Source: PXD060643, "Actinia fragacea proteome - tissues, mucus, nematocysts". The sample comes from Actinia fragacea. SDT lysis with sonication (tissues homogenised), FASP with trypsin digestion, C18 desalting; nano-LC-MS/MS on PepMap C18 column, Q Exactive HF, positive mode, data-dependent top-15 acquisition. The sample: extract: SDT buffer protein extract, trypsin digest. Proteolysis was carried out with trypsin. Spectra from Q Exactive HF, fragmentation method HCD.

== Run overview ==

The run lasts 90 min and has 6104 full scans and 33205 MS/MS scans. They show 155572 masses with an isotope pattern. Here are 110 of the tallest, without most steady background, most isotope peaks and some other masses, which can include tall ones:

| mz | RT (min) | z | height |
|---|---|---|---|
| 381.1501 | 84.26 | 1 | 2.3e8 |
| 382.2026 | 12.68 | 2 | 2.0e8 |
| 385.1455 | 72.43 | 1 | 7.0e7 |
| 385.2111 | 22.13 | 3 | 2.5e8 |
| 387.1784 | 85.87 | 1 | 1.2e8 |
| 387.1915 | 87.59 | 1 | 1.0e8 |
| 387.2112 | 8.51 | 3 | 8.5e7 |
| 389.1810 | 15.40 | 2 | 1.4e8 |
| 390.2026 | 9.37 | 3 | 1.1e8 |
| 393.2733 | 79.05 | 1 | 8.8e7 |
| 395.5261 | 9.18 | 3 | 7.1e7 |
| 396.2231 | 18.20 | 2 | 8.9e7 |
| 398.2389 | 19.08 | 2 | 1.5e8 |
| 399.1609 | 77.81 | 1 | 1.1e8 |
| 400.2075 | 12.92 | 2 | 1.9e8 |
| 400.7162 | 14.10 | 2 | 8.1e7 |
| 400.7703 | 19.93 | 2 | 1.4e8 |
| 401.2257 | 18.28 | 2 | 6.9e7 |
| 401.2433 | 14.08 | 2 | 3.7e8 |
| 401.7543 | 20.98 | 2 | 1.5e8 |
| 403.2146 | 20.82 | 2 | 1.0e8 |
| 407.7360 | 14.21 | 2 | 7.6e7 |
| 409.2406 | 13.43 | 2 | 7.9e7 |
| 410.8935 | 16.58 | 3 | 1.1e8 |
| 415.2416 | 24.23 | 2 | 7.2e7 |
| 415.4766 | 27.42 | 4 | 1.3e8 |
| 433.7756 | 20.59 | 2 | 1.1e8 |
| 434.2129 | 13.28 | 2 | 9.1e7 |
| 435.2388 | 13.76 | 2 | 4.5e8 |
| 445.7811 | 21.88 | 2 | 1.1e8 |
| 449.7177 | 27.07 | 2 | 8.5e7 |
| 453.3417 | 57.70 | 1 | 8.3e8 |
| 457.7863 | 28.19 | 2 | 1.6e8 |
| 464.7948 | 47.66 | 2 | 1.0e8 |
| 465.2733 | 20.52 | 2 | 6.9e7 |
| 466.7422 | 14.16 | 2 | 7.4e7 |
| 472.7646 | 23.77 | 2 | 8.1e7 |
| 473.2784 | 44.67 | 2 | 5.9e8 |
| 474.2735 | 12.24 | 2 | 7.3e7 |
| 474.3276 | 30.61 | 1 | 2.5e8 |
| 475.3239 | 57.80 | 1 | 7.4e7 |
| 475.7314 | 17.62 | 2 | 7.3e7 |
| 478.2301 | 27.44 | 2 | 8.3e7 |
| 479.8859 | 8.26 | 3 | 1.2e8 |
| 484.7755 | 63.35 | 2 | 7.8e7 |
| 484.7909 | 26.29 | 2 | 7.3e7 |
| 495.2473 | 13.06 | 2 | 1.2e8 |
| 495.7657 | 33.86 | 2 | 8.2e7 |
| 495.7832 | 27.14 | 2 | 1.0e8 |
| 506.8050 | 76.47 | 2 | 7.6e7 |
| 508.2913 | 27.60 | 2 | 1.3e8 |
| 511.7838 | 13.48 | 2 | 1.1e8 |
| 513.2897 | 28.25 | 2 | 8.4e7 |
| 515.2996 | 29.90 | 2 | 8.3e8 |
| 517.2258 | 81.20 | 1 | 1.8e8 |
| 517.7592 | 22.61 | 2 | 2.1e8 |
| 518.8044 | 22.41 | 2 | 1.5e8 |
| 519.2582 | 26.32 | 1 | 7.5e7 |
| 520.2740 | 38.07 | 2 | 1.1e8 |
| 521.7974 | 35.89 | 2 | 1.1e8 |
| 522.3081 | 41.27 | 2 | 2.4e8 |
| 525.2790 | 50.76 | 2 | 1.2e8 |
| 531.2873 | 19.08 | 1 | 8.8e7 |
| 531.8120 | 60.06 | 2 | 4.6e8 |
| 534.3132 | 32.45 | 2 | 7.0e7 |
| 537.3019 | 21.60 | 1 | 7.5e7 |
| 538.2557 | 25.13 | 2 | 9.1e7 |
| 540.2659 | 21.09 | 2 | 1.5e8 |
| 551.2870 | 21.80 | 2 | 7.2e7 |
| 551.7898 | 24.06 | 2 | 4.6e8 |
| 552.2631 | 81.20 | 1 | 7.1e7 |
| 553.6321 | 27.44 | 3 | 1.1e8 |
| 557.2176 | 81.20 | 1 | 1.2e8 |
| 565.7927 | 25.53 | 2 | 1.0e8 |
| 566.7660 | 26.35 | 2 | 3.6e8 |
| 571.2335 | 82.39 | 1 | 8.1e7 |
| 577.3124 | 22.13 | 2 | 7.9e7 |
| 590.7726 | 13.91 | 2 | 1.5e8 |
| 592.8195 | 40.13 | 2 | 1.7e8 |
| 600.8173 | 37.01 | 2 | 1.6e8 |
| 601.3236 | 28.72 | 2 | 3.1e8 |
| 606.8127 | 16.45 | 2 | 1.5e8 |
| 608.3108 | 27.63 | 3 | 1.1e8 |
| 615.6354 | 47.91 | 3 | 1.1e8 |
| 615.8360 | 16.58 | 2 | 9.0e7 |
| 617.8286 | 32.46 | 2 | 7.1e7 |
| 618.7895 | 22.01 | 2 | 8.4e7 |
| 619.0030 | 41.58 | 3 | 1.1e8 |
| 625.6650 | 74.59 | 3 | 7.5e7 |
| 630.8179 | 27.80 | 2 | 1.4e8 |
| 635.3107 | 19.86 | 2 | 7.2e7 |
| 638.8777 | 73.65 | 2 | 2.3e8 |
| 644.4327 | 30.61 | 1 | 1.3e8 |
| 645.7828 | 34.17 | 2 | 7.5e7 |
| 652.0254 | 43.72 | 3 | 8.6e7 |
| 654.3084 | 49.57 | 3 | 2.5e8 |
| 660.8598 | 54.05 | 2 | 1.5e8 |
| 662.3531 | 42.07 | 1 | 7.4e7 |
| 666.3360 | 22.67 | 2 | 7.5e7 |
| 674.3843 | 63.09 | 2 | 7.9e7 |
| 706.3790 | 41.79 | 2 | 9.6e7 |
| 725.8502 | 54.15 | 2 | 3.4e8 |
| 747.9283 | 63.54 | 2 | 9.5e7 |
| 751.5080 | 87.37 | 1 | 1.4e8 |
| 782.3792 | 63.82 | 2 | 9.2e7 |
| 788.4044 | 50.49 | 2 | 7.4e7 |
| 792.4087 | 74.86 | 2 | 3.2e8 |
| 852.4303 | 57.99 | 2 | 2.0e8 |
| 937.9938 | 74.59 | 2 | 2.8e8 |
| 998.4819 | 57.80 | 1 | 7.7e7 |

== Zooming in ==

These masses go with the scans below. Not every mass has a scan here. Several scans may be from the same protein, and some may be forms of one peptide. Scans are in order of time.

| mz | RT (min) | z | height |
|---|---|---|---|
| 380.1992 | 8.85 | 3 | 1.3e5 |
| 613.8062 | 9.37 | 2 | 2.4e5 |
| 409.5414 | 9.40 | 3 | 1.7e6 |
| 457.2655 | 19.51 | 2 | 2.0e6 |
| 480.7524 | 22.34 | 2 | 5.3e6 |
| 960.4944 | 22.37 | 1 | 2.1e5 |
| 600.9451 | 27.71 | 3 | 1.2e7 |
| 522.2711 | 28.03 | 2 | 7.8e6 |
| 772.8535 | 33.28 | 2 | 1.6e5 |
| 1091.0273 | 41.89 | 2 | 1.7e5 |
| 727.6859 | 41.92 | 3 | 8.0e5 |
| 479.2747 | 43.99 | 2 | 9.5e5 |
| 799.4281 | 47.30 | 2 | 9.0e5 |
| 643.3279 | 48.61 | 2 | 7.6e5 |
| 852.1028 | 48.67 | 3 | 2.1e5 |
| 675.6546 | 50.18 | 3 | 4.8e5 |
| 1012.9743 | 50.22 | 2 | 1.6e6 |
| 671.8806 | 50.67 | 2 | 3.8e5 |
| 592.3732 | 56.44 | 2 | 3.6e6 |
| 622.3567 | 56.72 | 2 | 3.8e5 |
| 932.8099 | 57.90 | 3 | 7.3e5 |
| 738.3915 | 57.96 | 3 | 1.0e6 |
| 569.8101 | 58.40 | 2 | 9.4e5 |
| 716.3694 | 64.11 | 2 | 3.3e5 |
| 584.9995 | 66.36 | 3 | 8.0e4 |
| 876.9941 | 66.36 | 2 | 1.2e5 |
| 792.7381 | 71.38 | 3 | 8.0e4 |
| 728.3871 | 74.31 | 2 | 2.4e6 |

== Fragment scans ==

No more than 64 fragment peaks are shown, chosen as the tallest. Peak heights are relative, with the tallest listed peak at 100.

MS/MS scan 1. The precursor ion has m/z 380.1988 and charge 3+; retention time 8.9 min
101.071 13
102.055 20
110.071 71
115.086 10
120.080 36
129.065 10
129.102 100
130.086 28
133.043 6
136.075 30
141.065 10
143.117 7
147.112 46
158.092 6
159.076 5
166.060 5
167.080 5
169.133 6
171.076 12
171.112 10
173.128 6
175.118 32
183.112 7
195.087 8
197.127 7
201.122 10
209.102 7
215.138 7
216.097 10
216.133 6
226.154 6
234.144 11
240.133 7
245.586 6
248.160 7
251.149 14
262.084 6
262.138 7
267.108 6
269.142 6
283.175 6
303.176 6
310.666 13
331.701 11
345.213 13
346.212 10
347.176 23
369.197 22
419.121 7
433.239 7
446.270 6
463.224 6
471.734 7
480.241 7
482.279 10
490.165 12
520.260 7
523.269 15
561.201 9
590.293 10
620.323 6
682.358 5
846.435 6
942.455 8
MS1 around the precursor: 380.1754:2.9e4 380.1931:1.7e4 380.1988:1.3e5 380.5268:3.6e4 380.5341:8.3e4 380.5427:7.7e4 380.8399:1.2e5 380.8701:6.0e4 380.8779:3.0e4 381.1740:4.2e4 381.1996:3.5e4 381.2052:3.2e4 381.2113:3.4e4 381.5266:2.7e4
Fragment assignments: 102.055: E immonium, 110.071: H immonium, 129.102: y1-H2O, 130.086: y1-NH3, 147.112: y1, 169.133: a2, 197.127: b2, 216.133: y2-H2O, 234.144: y2, 283.175: a3, 347.176: y9+++, 463.224: y8-NH3++, 471.734: y8++, 520.260: y9++, 942.455: y8
Hits:
1. VPNENTHLSK (70%)
2. something else (30%)

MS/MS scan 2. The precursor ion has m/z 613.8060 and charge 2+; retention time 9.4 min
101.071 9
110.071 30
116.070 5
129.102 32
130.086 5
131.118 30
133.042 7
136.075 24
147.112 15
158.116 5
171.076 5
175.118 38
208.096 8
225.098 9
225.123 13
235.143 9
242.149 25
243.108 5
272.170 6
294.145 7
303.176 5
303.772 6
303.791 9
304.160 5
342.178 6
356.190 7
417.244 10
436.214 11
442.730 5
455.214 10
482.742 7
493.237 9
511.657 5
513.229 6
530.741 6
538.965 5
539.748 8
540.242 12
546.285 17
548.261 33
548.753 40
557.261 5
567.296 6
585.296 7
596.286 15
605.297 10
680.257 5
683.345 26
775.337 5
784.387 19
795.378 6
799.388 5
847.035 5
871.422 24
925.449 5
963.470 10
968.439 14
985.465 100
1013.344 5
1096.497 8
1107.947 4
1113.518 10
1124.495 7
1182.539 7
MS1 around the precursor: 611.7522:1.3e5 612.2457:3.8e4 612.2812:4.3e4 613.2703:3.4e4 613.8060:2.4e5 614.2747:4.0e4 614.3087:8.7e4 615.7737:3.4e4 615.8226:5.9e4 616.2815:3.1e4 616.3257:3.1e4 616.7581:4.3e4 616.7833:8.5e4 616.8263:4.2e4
Fragment assignments: 101.071: Q immonium, 110.071: H immonium, 175.118: y1, 225.123: b2-NH3, 242.149: b2, 243.108: internal-QN, 304.160: y2, 342.178: y5++, 356.190: b3, 417.244: y3, 436.214: y7++, 493.237: y8++, 546.285: y4, 548.261: y9-H2O++, 548.753: y9-NH3++, 557.261: y9++, 605.297: prec-NH3++, 683.345: y5, 784.387: y6, 871.422: y7, 968.439: y8-NH3, 985.465: y8, 1096.497: y9-NH3, 1113.518: y9
Hits:
1. IQNSTHELER (99%)

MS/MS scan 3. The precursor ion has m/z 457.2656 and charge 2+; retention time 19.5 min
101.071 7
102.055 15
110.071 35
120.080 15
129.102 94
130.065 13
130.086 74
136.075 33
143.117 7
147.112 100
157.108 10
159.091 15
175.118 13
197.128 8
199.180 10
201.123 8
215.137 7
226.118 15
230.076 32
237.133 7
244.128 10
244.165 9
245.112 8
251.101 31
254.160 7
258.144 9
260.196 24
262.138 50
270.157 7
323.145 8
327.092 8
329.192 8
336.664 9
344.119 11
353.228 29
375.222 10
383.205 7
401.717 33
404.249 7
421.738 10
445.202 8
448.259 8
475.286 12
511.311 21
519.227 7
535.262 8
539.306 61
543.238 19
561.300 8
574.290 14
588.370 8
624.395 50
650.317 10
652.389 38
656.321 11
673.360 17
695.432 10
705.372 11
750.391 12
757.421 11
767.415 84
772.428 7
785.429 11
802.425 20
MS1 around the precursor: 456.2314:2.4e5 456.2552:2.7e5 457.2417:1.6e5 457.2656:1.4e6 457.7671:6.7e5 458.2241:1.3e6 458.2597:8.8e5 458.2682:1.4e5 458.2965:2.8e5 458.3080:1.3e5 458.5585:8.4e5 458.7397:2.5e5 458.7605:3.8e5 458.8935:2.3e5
Fragment assignments: 129.102: y1-H2O, 130.086: y1-NH3, 147.112: y1, 159.091: W immonium, 197.128: internal-PV, 237.133: b2-NH3, 244.128: y2-H2O, 245.112: y2-NH3, 254.160: b2, 262.138: y2, 270.157: b4++, 353.228: b3, 375.222: y3, 383.205: internal-PVW, 448.259: prec-H2O++, 511.311: a4, 539.306: b4, 561.300: y4, 624.395: a5, 652.389: b5, 750.391: b6-NH3, 757.421: y6, 767.415: b6
Hits:
1. RPVWLDK (99%)

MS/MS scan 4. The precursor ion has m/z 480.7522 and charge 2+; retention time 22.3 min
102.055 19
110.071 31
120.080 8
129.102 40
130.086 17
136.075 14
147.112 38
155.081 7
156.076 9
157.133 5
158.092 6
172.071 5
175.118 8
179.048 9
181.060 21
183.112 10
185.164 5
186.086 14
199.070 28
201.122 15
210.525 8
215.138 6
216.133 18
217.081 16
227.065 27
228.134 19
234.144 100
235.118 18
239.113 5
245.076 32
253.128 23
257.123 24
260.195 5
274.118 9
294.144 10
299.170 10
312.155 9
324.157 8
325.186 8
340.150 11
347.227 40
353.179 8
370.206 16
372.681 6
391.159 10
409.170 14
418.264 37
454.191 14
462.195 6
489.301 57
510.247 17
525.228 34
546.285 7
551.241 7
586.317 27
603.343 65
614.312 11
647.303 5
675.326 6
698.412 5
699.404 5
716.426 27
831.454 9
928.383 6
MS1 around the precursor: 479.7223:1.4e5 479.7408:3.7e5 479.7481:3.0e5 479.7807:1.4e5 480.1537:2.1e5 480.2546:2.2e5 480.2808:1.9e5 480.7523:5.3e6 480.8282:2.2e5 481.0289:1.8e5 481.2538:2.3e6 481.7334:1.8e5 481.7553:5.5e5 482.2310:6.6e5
Fragment assignments: 102.055: a1, 129.102: y1-H2O, 130.086: y1-NH3, 147.112: y1, 158.092: internal-NA-CO, 186.086: internal-NA, 201.122: y4-NH3++, 216.133: y2-H2O, 217.081: a2, 227.065: b2-H2O, 228.134: internal-LN, 234.144: y2, 245.076: b2, 257.123: internal-NAA, 299.170: internal-LNA, 340.150: b3-H2O, 347.227: y3, 370.206: internal-LNAA, 418.264: y4, 454.191: b4-H2O, 489.301: y5, 525.228: b5-H2O, 586.317: y6-NH3, 603.343: y6, 698.412: y7-H2O, 699.404: y7-NH3, 716.426: y7, 831.454: y8
Hits:
1. EDLNAAISK (99%)

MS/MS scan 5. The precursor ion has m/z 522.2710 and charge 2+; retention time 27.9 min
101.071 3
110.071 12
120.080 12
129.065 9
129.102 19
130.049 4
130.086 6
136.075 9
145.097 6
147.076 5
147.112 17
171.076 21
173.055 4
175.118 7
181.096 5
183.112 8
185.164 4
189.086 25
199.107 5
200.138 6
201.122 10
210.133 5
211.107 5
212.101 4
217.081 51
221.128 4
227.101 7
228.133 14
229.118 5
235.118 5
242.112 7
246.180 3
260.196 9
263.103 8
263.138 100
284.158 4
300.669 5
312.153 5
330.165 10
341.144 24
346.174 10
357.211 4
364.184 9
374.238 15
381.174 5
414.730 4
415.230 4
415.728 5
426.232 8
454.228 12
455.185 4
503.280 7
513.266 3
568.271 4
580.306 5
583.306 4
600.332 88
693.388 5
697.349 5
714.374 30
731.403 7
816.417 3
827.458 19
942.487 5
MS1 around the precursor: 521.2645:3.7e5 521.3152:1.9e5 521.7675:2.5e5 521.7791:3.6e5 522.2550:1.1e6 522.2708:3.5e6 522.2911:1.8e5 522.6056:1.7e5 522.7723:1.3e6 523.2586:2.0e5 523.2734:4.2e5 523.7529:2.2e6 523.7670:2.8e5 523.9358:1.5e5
Fragment assignments: no assignments
Hits: no peptide assigned

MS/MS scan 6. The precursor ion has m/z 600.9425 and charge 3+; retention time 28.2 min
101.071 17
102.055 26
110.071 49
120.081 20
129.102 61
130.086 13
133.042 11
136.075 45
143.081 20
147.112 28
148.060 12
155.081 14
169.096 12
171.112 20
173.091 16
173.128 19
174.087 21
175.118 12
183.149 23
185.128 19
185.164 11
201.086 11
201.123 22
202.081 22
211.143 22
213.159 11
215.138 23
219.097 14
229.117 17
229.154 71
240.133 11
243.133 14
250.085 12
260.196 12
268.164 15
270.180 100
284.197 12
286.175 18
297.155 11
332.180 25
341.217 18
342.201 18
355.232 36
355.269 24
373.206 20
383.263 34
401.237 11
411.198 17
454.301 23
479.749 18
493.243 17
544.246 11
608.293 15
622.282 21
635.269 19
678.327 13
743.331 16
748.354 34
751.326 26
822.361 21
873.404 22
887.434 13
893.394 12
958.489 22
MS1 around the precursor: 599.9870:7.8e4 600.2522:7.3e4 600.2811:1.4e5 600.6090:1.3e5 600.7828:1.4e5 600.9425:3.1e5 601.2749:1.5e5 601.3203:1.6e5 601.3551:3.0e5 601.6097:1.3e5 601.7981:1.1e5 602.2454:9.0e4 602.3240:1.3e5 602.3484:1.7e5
Fragment assignments: 101.071: Q immonium, 102.055: E immonium, 129.102: y1-H2O, 130.086: y1-NH3, 136.075: Y immonium, 147.112: y1, 173.091: y3-NH3++, 493.243: y4, 622.282: y5, 635.269: y11-NH3++, 678.327: b6, 751.326: y6, 822.361: y7, 893.394: y8
Hits:
1. SMKPAYTEAAEEMQSK (90%)

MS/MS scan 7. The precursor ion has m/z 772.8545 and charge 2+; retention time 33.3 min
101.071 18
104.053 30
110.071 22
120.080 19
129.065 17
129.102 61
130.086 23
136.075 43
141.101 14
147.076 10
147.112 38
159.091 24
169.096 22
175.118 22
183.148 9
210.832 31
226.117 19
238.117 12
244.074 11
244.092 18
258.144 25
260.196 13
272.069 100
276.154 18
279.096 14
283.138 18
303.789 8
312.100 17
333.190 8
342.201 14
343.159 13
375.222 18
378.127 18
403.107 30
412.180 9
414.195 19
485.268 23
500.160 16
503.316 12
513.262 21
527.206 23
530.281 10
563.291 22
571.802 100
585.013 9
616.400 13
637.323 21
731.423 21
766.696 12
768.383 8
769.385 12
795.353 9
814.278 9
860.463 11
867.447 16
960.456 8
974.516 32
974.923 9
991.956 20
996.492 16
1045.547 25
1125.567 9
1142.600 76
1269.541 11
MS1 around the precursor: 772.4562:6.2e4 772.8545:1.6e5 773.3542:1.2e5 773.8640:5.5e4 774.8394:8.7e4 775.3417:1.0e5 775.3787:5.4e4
Fragment assignments: 101.071: Q immonium, 104.053: M immonium, 129.102: y1-H2O, 130.086: y1-NH3, 141.101: internal-PA-CO, 147.112: y1, 169.096: internal-PA, 244.074: a2, 244.092: internal-NE, 258.144: y2-H2O, 272.069: b2, 276.154: y2, 283.138: internal-PAN, 375.222: y3, 403.107: b3, 412.180: internal-PANE, 500.160: b4, 503.316: y4, 527.206: internal-PANED, 563.291: y10-NH3++, 571.802: y10++, 616.400: y5, 637.323: y11++, 731.423: y6, 814.278: b7, 860.463: y7, 974.516: y8, 1045.547: y9, 1125.567: y10-NH3, 1142.600: y10
Hits:
1. [-17.0265]-QC[+57.0215]MPANEDIKVEK (99%)

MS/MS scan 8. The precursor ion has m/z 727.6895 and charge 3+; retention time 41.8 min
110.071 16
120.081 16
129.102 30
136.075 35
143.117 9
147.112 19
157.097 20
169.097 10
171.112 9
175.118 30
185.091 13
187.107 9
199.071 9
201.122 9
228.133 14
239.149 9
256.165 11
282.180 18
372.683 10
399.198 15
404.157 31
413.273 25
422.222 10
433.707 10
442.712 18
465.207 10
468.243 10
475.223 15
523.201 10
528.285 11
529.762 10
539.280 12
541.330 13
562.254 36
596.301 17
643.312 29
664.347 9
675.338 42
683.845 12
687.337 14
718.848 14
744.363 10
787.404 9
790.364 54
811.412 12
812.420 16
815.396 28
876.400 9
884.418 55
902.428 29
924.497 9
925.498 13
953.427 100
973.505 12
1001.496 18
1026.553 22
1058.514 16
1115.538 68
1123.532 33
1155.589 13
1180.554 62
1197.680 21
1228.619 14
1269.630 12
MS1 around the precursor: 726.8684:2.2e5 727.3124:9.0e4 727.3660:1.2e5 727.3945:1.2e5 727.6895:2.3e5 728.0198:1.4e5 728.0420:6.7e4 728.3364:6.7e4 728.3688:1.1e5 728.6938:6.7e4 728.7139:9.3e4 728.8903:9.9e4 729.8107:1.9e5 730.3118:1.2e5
Fragment assignments: 129.102: internal-GV-CO, 136.075: Y immonium, 143.117: internal-GI-CO, 157.097: internal-GV, 169.097: internal-SV-H2O, 171.112: internal-GI, 175.118: y1, 187.107: internal-SV, 201.122: internal-IS, 228.133: internal-GGI, 372.683: b8++, 399.198: b9-H2O++, 442.712: b10-H2O++, 475.223: y4, 528.285: b6, 529.762: b12++, 562.254: y5, 643.312: b7, 675.338: y6, 687.337: b15-H2O++, 744.363: b8, 787.404: a9, 790.364: y7, 815.396: b9, 884.418: b10-H2O, 902.428: b10, 953.427: y8, 973.505: a11, 1001.496: b11, 1058.514: b12, 1115.538: b13, 1123.532: y10, 1180.554: y11, 1228.619: b14
Hits:
1. RGTGGVDTASVGGIYDISNADR (99%)

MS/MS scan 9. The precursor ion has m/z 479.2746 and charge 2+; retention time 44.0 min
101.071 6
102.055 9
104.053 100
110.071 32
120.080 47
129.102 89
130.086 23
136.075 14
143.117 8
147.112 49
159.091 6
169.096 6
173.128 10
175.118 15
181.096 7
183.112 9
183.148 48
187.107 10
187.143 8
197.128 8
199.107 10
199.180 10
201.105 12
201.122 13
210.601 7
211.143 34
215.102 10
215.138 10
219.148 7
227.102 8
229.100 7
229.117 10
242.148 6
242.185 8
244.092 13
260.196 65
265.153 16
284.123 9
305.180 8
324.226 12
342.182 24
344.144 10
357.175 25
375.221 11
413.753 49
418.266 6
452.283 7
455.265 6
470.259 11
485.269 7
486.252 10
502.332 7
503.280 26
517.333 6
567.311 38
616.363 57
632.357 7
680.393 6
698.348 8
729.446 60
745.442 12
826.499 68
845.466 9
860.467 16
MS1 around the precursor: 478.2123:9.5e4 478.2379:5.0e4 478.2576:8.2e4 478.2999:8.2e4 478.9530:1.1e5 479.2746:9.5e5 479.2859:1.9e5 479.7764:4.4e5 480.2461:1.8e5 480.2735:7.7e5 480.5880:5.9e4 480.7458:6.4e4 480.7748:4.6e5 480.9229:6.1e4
Fragment assignments: 101.071: Q immonium, 104.053: M immonium, 129.102: y1-H2O, 130.086: y1-NH3, 147.112: y1, 183.148: internal-PL-CO, 201.105: a2, 201.122: internal-DL-CO, 211.143: internal-PL, 229.100: b2, 229.117: internal-DL, 242.148: internal-IQ, 242.185: y2-H2O, 244.092: internal-QD, 260.196: y2, 324.226: internal-PLI, 342.182: b3, 357.175: internal-IQD, 375.221: y3, 413.753: y7++, 452.283: internal-PLIQ, 455.265: b4, 470.259: internal-LIQD, 485.269: y4-H2O, 486.252: y4-NH3, 503.280: y4, 567.311: internal-PLIQD, 616.363: y5, 680.393: internal-PLIQDL, 698.348: b6, 729.446: y6, 826.499: y7
Hits:
1. MPLIQDLK (99%)

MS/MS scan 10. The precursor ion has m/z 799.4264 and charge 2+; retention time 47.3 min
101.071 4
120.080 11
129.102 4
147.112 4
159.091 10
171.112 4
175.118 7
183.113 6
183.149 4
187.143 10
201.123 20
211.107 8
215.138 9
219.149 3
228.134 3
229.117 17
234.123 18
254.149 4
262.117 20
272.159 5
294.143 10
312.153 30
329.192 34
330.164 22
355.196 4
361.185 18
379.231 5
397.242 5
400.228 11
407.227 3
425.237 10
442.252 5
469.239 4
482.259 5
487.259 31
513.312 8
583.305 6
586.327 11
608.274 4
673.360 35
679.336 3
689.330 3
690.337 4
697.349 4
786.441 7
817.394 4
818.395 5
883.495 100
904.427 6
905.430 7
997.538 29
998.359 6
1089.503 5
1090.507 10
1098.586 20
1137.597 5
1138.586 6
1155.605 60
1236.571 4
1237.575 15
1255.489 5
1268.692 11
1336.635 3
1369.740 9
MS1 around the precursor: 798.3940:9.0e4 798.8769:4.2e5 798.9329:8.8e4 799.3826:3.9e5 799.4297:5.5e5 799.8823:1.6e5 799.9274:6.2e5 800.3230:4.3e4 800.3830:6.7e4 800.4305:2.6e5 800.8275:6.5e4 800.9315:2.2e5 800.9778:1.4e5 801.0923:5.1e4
Fragment assignments: 171.112: internal-LG, 175.118: y1, 187.143: internal-TL-CO, 201.123: a2, 211.107: b2-H2O, 215.138: internal-TL, 229.117: b2, 254.149: internal-TLG-H2O, 272.159: internal-TLG, 312.153: b3-H2O, 329.192: y3, 330.164: b3, 355.196: internal-VSAP, 397.242: internal-PISV, 400.228: y4, 425.237: b4-H2O, 442.252: y9++, 482.259: b5-H2O, 487.259: y5, 583.305: b6-H2O, 586.327: y6, 673.360: y7, 697.349: b7-H2O, 786.441: y8, 883.495: y9, 997.538: y10, 1098.586: y11, 1137.597: y12-H2O, 1138.586: y12-NH3, 1155.605: y12, 1268.692: y13, 1369.740: y14
Hits:
1. EVTLGTNPISVSAPGR (99%)

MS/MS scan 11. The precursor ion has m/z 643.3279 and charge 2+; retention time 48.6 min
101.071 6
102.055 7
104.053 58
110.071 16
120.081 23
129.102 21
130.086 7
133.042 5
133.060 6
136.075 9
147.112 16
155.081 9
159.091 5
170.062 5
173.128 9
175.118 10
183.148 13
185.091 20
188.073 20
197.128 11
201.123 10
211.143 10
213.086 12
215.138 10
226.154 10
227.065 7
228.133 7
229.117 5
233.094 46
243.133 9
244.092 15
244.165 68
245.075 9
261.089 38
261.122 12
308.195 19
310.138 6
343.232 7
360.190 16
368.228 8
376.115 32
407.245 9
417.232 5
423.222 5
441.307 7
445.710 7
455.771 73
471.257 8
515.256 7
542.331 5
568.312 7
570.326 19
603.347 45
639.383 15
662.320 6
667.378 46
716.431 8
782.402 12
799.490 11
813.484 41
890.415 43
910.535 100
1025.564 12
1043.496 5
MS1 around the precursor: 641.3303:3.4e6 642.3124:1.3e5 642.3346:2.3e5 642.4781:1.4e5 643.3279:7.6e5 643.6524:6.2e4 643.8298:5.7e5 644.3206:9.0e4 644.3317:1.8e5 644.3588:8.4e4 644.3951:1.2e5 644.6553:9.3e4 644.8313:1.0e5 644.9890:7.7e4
Fragment assignments: 102.055: E immonium, 104.053: M immonium, 129.102: y1-H2O, 130.086: y1-NH3, 136.075: Y immonium, 147.112: y1, 183.148: internal-PL-CO, 185.091: internal-DP-CO, 197.128: internal-VP, 211.143: internal-PL, 213.086: internal-DP, 226.154: y2-H2O, 227.065: internal-ED-H2O, 233.094: a2, 244.165: y2, 245.075: internal-ED, 261.089: b2, 261.122: internal-PY, 308.195: internal-PPL, 310.138: internal-DPP, 343.232: y3, 360.190: internal-PYV, 376.115: b3, 407.245: y7++, 423.222: internal-DPPL, 455.771: y8++, 471.257: internal-PLPY, 568.312: internal-PPLPY, 570.326: internal-PLPYV, 603.347: y5, 667.378: internal-PPLPYV, 716.431: y6, 813.484: y7, 910.535: y8, 1025.564: y9
Hits:
1. MEDPPLPYVPK (99%)

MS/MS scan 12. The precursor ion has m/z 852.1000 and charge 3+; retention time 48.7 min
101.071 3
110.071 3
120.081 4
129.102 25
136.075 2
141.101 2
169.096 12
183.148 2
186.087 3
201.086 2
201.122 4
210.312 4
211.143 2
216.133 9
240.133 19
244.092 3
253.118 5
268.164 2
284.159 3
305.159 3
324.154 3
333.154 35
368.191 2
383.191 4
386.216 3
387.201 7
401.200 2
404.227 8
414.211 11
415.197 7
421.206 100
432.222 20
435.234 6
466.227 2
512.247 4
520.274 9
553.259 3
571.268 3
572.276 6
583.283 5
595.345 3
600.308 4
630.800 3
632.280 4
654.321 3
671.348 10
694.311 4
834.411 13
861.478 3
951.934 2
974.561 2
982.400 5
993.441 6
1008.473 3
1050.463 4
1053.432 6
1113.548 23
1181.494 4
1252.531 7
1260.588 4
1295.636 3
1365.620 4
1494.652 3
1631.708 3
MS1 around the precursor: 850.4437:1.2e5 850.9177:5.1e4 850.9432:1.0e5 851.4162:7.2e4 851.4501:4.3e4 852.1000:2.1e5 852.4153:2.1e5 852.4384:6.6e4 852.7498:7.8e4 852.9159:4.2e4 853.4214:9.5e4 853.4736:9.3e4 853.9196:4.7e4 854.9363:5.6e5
Fragment assignments: 101.071: Q immonium, 110.071: H immonium, 136.075: Y immonium, 201.122: b2, 435.234: y3, 595.345: b11++, 694.311: y6, 951.934: y17++, 982.400: y8, 1008.473: y18++, 1053.432: y9, 1113.548: y20++, 1181.494: y10, 1252.531: y11, 1365.620: y12, 1494.652: y13, 1631.708: y14
Hits:
1. LSKPILTGLHEIAQAC[+57.0215]QSGDYPR (90%)

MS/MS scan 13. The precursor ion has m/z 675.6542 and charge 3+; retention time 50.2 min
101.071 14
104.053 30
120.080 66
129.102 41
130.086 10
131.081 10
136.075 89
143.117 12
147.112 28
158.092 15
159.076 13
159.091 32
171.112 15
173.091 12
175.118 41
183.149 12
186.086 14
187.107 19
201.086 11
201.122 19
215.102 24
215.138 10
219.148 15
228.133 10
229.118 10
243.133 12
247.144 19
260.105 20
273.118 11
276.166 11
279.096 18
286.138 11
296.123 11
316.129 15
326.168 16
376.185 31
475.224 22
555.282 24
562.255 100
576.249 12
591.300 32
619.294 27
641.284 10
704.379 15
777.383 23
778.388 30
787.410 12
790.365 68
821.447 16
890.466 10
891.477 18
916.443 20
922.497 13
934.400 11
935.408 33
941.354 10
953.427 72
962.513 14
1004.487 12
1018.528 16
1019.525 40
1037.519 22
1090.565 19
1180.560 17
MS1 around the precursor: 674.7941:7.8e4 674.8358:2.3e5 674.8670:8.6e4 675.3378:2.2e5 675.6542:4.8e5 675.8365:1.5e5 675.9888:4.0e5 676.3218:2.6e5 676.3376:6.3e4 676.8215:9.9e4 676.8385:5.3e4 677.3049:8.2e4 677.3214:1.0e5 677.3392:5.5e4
Compared with scan 8, this peptide measures about 156.11 Da lighter. Shared peaks include scan 8's y1, y4, y5, y7, y8 and y11.
Fragment assignments: 131.081: a2, 136.075: Y immonium, 158.092: y1-NH3, 159.076: b2, 175.118: y1, 228.133: internal-GGI, 273.118: b4, 475.224: y4, 562.255: y5, 641.284: b8-H2O, 790.365: y7, 953.427: y8, 1180.560: y11
Hits:
1. GTGGVDTASVGGIYDISNADR (90%)

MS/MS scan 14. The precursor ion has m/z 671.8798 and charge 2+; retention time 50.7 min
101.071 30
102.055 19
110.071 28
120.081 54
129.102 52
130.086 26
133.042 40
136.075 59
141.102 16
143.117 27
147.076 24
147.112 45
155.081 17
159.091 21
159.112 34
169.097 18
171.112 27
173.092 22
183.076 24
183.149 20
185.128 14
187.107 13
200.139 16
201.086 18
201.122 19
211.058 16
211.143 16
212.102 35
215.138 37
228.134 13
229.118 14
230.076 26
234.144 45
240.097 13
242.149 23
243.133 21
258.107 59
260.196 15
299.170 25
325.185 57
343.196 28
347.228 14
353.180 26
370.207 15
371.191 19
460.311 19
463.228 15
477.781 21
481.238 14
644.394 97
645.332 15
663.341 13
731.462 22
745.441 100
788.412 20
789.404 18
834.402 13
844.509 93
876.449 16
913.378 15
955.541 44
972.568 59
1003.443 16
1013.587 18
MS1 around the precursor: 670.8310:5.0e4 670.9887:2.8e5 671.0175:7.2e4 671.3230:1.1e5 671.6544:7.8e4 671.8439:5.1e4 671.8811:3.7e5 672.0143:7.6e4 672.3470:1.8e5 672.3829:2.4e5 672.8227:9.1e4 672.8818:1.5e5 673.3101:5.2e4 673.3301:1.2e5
Fragment assignments: 101.071: Q immonium, 102.055: a1, 129.102: y1-H2O, 130.086: y1-NH3, 143.117: internal-GL-CO, 147.112: y1, 171.112: internal-GL, 173.092: a2, 183.076: b2-H2O, 200.139: internal-QV-CO, 201.086: b2, 201.122: internal-VT, 228.134: internal-QV, 240.097: b3-H2O, 242.149: internal-LQ, 258.107: b3, 260.196: y2, 299.170: internal-GLQ, 343.196: a4, 353.180: b4-H2O, 370.207: internal-AGLQ, 371.191: b4, 460.311: y4, 477.781: y9-H2O++, 481.238: b5-H2O, 644.394: y6, 745.441: y7, 844.509: y8, 955.541: y9-NH3, 972.568: y9
Hits:
1. EAGLQVTPSSLLK (99%)

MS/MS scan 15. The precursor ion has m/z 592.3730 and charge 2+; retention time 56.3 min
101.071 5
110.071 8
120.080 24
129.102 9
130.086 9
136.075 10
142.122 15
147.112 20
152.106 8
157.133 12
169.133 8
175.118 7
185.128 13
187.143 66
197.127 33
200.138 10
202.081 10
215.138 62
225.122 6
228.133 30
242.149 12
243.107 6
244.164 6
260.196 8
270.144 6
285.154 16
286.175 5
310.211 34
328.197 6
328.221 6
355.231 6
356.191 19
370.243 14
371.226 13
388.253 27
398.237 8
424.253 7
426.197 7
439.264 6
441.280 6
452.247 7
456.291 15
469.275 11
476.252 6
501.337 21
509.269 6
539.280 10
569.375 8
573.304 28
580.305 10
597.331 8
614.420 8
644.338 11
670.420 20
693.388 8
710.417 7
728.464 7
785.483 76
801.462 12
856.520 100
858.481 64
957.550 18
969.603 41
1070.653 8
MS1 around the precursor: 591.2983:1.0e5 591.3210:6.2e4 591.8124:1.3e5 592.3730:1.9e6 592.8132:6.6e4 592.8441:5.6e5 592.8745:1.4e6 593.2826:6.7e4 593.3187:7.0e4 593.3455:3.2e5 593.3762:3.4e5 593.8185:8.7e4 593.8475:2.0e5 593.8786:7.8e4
Fragment assignments: 101.071: Q immonium, 129.102: y1-H2O, 130.086: y1-NH3, 147.112: y1, 157.133: internal-IA-CO, 185.128: internal-IA, 187.143: a2, 197.127: b2-H2O, 200.138: internal-NL-CO, 215.138: b2, 228.133: internal-NL, 242.149: internal-IQ, 243.107: internal-AGN, 260.196: y2, 285.154: internal-GNL, 286.175: internal-TIA, 310.211: b3-H2O, 328.221: b3, 355.231: internal-LIQ, 356.191: internal-IAGN, 370.243: y3-H2O, 371.226: y3-NH3, 388.253: y3, 398.237: internal-GNLI, 469.275: internal-NLIQ, 501.337: y4, 614.420: y5, 728.464: y6, 785.483: y7, 856.520: y8, 969.603: y9, 1070.653: y10
Hits:
1. LTIAGNLIQIK (99%)

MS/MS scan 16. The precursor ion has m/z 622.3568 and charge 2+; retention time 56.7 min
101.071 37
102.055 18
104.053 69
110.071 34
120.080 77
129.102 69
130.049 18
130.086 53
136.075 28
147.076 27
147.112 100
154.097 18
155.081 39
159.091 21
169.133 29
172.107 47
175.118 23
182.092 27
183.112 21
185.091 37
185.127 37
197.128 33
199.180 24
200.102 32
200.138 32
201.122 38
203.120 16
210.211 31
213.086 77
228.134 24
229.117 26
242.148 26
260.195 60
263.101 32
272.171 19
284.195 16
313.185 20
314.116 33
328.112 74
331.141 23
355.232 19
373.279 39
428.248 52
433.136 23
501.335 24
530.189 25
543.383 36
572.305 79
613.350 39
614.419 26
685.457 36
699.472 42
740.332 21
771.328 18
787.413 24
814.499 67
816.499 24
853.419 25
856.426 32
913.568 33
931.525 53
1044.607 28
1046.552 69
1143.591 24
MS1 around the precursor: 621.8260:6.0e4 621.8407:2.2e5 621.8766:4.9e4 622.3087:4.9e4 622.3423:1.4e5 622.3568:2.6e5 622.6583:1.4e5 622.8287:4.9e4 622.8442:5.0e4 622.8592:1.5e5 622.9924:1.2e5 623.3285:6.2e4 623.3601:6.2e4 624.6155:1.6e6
Fragment assignments: 101.071: a1, 104.053: M immonium, 129.102: y1-H2O, 130.086: y1-NH3, 147.112: y1, 172.107: a2, 182.092: b2-H2O, 200.102: b2, 260.195: y2, 284.195: internal-GLL, 314.116: b3-NH3, 331.141: b3, 373.279: y3, 543.383: y5, 613.350: prec-H2O++, 699.472: y7, 740.332: b8-H2O, 814.499: y8, 853.419: b9-H2O, 913.568: y9, 1044.607: y10
Hits:
1. QAMVDGVGLLIK (99%)

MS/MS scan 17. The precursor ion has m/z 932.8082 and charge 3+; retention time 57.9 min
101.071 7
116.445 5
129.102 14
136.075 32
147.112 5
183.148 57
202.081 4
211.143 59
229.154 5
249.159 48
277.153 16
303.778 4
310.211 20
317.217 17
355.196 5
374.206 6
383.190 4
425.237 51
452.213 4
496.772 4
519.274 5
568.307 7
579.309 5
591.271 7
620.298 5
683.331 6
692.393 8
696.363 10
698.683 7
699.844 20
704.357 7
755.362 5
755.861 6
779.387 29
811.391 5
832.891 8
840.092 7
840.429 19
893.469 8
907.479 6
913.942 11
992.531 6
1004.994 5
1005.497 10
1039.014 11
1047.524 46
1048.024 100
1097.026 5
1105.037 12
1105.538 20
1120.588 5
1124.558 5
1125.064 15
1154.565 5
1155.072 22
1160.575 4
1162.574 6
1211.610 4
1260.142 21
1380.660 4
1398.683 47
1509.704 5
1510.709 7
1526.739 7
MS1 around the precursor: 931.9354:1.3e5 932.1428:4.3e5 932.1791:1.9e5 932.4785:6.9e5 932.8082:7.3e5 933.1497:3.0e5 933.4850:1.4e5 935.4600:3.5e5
Fragment assignments: 101.071: Q immonium, 355.196: y6-NH3++, 452.213: b9++, 840.429: y7, 1154.565: y10, 1160.575: b12, 1211.610: y24-NH3++, 1526.739: b16-NH3
Hits:
1. RSNSTSGNVGSIAKPSVAQDNHQKTGR (30%)
2. something else (70%)

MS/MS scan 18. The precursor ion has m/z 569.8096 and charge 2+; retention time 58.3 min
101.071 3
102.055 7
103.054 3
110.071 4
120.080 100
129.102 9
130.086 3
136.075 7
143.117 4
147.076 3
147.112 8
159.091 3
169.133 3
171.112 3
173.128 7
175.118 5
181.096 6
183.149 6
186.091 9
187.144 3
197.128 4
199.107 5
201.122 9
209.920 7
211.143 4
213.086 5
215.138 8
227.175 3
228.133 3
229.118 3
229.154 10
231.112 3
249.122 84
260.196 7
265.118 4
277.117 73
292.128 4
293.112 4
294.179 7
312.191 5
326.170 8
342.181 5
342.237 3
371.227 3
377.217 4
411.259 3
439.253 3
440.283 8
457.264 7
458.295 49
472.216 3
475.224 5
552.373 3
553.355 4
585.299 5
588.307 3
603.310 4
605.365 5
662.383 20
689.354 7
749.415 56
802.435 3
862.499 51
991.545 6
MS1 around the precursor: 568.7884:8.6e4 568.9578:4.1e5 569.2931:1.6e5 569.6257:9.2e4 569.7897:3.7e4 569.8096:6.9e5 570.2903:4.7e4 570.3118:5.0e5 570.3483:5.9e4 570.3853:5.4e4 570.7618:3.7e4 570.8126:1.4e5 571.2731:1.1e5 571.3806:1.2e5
Fragment assignments: 102.055: E immonium, 120.080: F immonium, 129.102: y1-H2O, 130.086: y1-NH3, 147.112: y1, 171.112: internal-PT-CO, 173.128: internal-IS-CO, 181.096: internal-PT-H2O, 187.144: internal-TI-CO, 197.128: internal-TI-H2O, 199.107: internal-PT, 201.122: internal-IS, 215.138: internal-TI, 249.122: a2, 260.196: y2, 277.117: b2, 292.128: internal-SGF, 294.179: y5-H2O++, 312.191: internal-PTI, 440.283: y4-H2O, 458.295: y4, 605.365: y5, 662.383: y6, 749.415: y7, 862.499: y8, 991.545: y9
Hits:
1. FEISGFPTIK (99%)

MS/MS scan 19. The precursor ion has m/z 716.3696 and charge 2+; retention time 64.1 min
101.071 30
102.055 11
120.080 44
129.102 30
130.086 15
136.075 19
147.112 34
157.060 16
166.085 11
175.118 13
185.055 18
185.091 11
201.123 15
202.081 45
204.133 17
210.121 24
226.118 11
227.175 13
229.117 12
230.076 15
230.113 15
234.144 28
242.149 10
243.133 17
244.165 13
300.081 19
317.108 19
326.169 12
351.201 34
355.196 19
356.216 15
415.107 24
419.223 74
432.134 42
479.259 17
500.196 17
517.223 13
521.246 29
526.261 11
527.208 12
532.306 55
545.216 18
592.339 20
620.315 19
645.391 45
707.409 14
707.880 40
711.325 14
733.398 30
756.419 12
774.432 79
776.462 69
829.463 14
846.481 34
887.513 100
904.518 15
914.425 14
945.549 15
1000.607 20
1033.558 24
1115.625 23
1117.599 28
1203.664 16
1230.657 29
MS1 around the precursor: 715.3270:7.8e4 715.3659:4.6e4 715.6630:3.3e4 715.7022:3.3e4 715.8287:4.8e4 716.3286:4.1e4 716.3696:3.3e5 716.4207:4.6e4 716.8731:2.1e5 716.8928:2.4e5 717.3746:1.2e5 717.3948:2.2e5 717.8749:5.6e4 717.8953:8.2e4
Fragment assignments: 101.071: Q immonium, 102.055: E immonium, 129.102: y1-H2O, 130.086: y1-NH3, 147.112: y1, 185.055: b2-NH3, 201.123: internal-DL-CO, 202.081: b2, 227.175: internal-LL, 229.117: internal-DL, 230.076: internal-ND, 234.144: y2, 243.133: internal-LE, 300.081: b3-NH3, 317.108: b3, 356.216: internal-LLE, 415.107: b4-NH3, 419.223: y4, 432.134: b4, 517.223: a5, 527.208: b5-H2O, 532.306: y5, 545.216: b5, 645.391: y6, 756.419: y7-H2O, 774.432: y7, 887.513: y8, 1000.607: y9, 1115.625: y10, 1230.657: y11
Hits:
1. SNDDLLEILGQSK (99%)

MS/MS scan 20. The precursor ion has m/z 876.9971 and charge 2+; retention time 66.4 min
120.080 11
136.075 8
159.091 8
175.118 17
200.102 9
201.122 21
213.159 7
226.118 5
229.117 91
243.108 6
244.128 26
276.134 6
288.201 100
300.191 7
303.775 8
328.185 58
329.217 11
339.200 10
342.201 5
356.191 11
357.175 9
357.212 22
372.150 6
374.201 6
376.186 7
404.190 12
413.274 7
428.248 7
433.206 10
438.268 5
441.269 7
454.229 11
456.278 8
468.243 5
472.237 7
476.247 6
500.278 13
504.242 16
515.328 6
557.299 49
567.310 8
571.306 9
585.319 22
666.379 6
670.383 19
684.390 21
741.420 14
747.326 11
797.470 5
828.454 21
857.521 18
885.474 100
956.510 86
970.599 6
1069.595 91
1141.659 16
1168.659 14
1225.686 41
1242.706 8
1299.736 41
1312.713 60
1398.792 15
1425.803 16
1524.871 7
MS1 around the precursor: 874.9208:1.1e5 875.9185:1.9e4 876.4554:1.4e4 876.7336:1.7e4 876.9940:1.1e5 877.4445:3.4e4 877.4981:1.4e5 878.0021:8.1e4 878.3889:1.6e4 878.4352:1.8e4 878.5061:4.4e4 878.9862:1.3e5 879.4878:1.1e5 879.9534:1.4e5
Fragment assignments: 175.118: y1, 201.122: a2, 213.159: internal-VL, 226.118: internal-SGV-H2O, 229.117: b2, 244.128: internal-SGV, 288.201: y2, 300.191: a3, 328.185: b3, 339.200: internal-AIGP, 342.201: internal-EVL, 357.212: internal-VLSG, 413.274: a4, 441.269: b4, 500.278: y4, 557.299: y5, 567.310: b6-H2O, 585.319: b6, 666.379: b7-H2O, 670.383: y6, 684.390: b7, 741.420: y7, 797.470: b8, 828.454: y8, 885.474: y9, 956.510: y10, 1069.595: y11, 1168.659: y12, 1225.686: y13, 1312.713: y14, 1425.803: y15, 1524.871: y16
Hits:
1. VEVLSGVLAGSAIGPDIR (99%)

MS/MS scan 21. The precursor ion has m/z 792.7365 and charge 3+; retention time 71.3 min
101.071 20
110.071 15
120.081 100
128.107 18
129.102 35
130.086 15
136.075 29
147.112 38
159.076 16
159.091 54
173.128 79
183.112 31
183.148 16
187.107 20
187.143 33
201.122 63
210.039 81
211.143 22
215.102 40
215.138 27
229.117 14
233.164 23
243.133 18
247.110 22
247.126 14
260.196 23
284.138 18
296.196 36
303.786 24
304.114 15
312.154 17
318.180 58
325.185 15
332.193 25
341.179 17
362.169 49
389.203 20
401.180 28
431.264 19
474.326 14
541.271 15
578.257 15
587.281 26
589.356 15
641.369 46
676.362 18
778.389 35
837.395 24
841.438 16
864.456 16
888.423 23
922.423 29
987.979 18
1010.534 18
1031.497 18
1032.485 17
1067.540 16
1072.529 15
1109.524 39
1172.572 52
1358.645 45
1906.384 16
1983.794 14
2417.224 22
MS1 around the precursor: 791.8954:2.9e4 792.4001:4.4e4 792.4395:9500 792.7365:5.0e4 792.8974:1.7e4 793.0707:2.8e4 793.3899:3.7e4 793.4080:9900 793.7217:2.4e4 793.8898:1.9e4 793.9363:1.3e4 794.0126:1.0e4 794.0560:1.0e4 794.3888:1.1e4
Fragment assignments: 110.071: H immonium, 129.102: y1-H2O, 130.086: y1-NH3, 147.112: y1, 159.091: W immonium, 173.128: a2, 183.112: b2-H2O, 187.143: y3++, 201.122: b2, 260.196: y2, 296.196: b3-H2O, 304.114: internal-TSD, 389.203: internal-TLSS, 474.326: y4, 589.356: y5, 837.395: y14++, 841.438: y7, 987.979: y17++, 1031.497: y18++, 1172.572: y10, 1358.645: y11
Hits:
1. VTLSSLTSDLWTTEHDDTILK selected as M+1 (99%)

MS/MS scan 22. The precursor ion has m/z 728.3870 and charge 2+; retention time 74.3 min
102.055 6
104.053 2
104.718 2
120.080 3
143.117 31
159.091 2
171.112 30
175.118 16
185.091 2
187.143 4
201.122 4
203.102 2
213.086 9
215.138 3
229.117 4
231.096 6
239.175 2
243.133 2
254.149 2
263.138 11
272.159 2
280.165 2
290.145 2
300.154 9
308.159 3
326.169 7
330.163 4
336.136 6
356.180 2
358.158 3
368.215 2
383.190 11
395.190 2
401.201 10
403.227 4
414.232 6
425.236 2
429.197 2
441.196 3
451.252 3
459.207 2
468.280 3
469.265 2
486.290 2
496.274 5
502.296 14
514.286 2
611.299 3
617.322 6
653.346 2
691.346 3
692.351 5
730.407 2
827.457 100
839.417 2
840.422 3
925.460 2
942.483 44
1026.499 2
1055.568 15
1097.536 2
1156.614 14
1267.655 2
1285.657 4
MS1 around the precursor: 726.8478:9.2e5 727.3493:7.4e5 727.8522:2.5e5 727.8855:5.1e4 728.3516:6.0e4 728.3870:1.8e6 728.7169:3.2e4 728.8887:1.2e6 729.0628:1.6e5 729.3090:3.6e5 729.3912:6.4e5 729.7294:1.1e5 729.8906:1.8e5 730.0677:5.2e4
Fragment assignments: 102.055: E immonium, 143.117: a2, 171.112: b2, 175.118: y1, 185.091: internal-DP-CO, 187.143: internal-TL-CO, 201.122: internal-LD-CO, 203.102: internal-ET-CO, 213.086: internal-DP, 215.138: internal-TL, 229.117: internal-LD, 231.096: internal-ET, 243.133: internal-LE, 272.159: a3, 290.145: y2, 300.154: b3, 326.169: internal-LDP, 330.163: internal-TLD, 383.190: b4-H2O, 401.201: b4, 403.227: y3, 414.232: y7++, 425.236: internal-PLDV, 441.196: internal-DPLD, 459.207: internal-ETLD, 486.290: a5, 496.274: b5-H2O, 502.296: y4, 514.286: b5, 611.299: b6-H2O, 617.322: y5, 653.346: internal-PLDVLD, 730.407: y6, 827.457: y7, 925.460: y8-NH3, 942.483: y8, 1055.568: y9, 1156.614: y10, 1267.655: y11-H2O, 1285.657: y11
Hits:
1. GLETLDPLDVLDR (99%)

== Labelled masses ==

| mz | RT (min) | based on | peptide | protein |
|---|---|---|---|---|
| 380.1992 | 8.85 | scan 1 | VPNENTHLSK (uncertain) | Dynein heavy chain 2, axonemal-like (A0A6P8IJY6), if the peptide is right |
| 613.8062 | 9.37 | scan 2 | IQNSTHELER | Protein transport protein Sec31A (A0A6P8HC51) |
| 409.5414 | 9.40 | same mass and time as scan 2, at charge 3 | IQNSTHELER | Protein transport protein Sec31A (A0A6P8HC51) |
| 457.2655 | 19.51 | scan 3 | RPVWLDK | Serine-arginine protein 55-like isoform X1 (A0A6P8ITC6) |
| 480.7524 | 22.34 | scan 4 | EDLNAAISK | Serine-arginine protein 55-like isoform X1 (A0A6P8ITC6) |
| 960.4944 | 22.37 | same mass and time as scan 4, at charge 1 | EDLNAAISK | Serine-arginine protein 55-like isoform X1 (A0A6P8ITC6) |
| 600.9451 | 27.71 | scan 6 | SMKPAYTEAAEEMQSK | Probable protein disulfide-isomerase A4 isoform X1 (A0A6P8IXX3) |
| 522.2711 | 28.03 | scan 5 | unassigned | - |
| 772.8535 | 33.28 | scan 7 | [-17.0265]-QC[+57.0215]MPANEDIKVEK | Uncharacterized protein LOC116295612 (A0A6P8I3E8) |
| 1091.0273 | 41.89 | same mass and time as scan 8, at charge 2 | RGTGGVDTASVGGIYDISNADR | creatine kinase (A0A6P8IWT5) |
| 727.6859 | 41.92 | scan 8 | RGTGGVDTASVGGIYDISNADR | creatine kinase (A0A6P8IWT5) |
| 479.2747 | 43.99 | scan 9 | MPLIQDLK | Dynein heavy chain 2, axonemal-like (A0A6P8IJY6) |
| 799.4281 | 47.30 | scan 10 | EVTLGTNPISVSAPGR | Uncharacterized protein LOC116291913 (A0A6P8HGN3) |
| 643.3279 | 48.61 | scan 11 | MEDPPLPYVPK | Probable protein disulfide-isomerase A4 isoform X1 (A0A6P8IXX3) |
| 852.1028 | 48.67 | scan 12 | LSKPILTGLHEIAQAC[+57.0215]QSGDYPR | Protein transport protein Sec31A (A0A6P8HC51) |
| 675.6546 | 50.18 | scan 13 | GTGGVDTASVGGIYDISNADR | creatine kinase (A0A6P8IWT5) |
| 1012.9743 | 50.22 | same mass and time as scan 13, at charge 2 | GTGGVDTASVGGIYDISNADR | creatine kinase (A0A6P8IWT5) |
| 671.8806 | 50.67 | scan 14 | EAGLQVTPSSLLK | Dynein heavy chain 2, axonemal-like (A0A6P8IJY6) |
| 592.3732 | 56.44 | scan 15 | LTIAGNLIQIK | Uncharacterized protein LOC116295612 (A0A6P8I3E8) |
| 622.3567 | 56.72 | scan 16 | QAMVDGVGLLIK | creatine kinase (A0A6P8IWT5) |
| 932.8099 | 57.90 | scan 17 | RSNSTSGNVGSIAKPSVAQDNHQKTGR (only a guess) | - |
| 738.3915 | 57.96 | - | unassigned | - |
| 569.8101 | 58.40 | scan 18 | FEISGFPTIK | Probable protein disulfide-isomerase A4 isoform X1 (A0A6P8IXX3) |
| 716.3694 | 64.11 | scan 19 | SNDDLLEILGQSK | Dynein heavy chain 2, axonemal-like (A0A6P8IJY6) |
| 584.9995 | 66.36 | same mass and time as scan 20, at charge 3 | VEVLSGVLAGSAIGPDIR | Uncharacterized protein LOC116291913 (A0A6P8HGN3) |
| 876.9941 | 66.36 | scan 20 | VEVLSGVLAGSAIGPDIR | Uncharacterized protein LOC116291913 (A0A6P8HGN3) |
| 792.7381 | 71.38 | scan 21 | VTLSSLTSDLWTTEHDDTILK selected as M+1 | Dynein heavy chain 2, axonemal-like (A0A6P8IJY6) |
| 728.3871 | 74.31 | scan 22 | GLETLDPLDVLDR | Uncharacterized protein LOC116291913 (A0A6P8HGN3) |

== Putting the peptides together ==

- Scans 2 and 12: 2 peptides of Protein transport protein Sec31A (LOC116289901, A0A6P8HC51, Actinia tenebrosa). These scans cover residues 453-462 and 1199-1221 of its 1257 residues.
- Scans 3 and 4: 2 peptides of Serine-arginine protein 55-like isoform X1 (LOC116304818, A0A6P8ITC6, Actinia tenebrosa). These scans cover residues 99-105 and 170-178 of its 281 residues.
- Scans 6, 11 and 18: 3 peptides of Probable protein disulfide-isomerase A4 isoform X1 (LOC116305047, A0A6P8IXX3, Actinia tenebrosa). These scans cover residues 552-567, 588-597 and 994-1004 of its 1111 residues.
- Scans 7 and 15: 2 peptides of Uncharacterized protein LOC116295612 (LOC116295612, A0A6P8I3E8, Actinia tenebrosa). These scans cover residues 70-93 of its 195 residues.
- Scans 8, 13 and 16: 3 peptides of creatine kinase (LOC116305716, A0A6P8IWT5, Actinia tenebrosa). These scans cover residues 318-339 and 349-360 of its 377 residues.
- Scans 9, 14, 19 and 21: 4 peptides of Dynein heavy chain 2, axonemal-like (LOC116301988, A0A6P8IJY6, Actinia tenebrosa). These scans cover residues 80-100, 1372-1379, 1610-1622 and 2125-2137 of its 3653 residues. Scan 1 may belong here too.
- Scans 10, 20 and 22: 3 peptides of Uncharacterized protein LOC116291913 (LOC116291913, A0A6P8HGN3, Actinia tenebrosa). These scans cover residues 181-196, 235-247 and 272-289 of its 388 residues.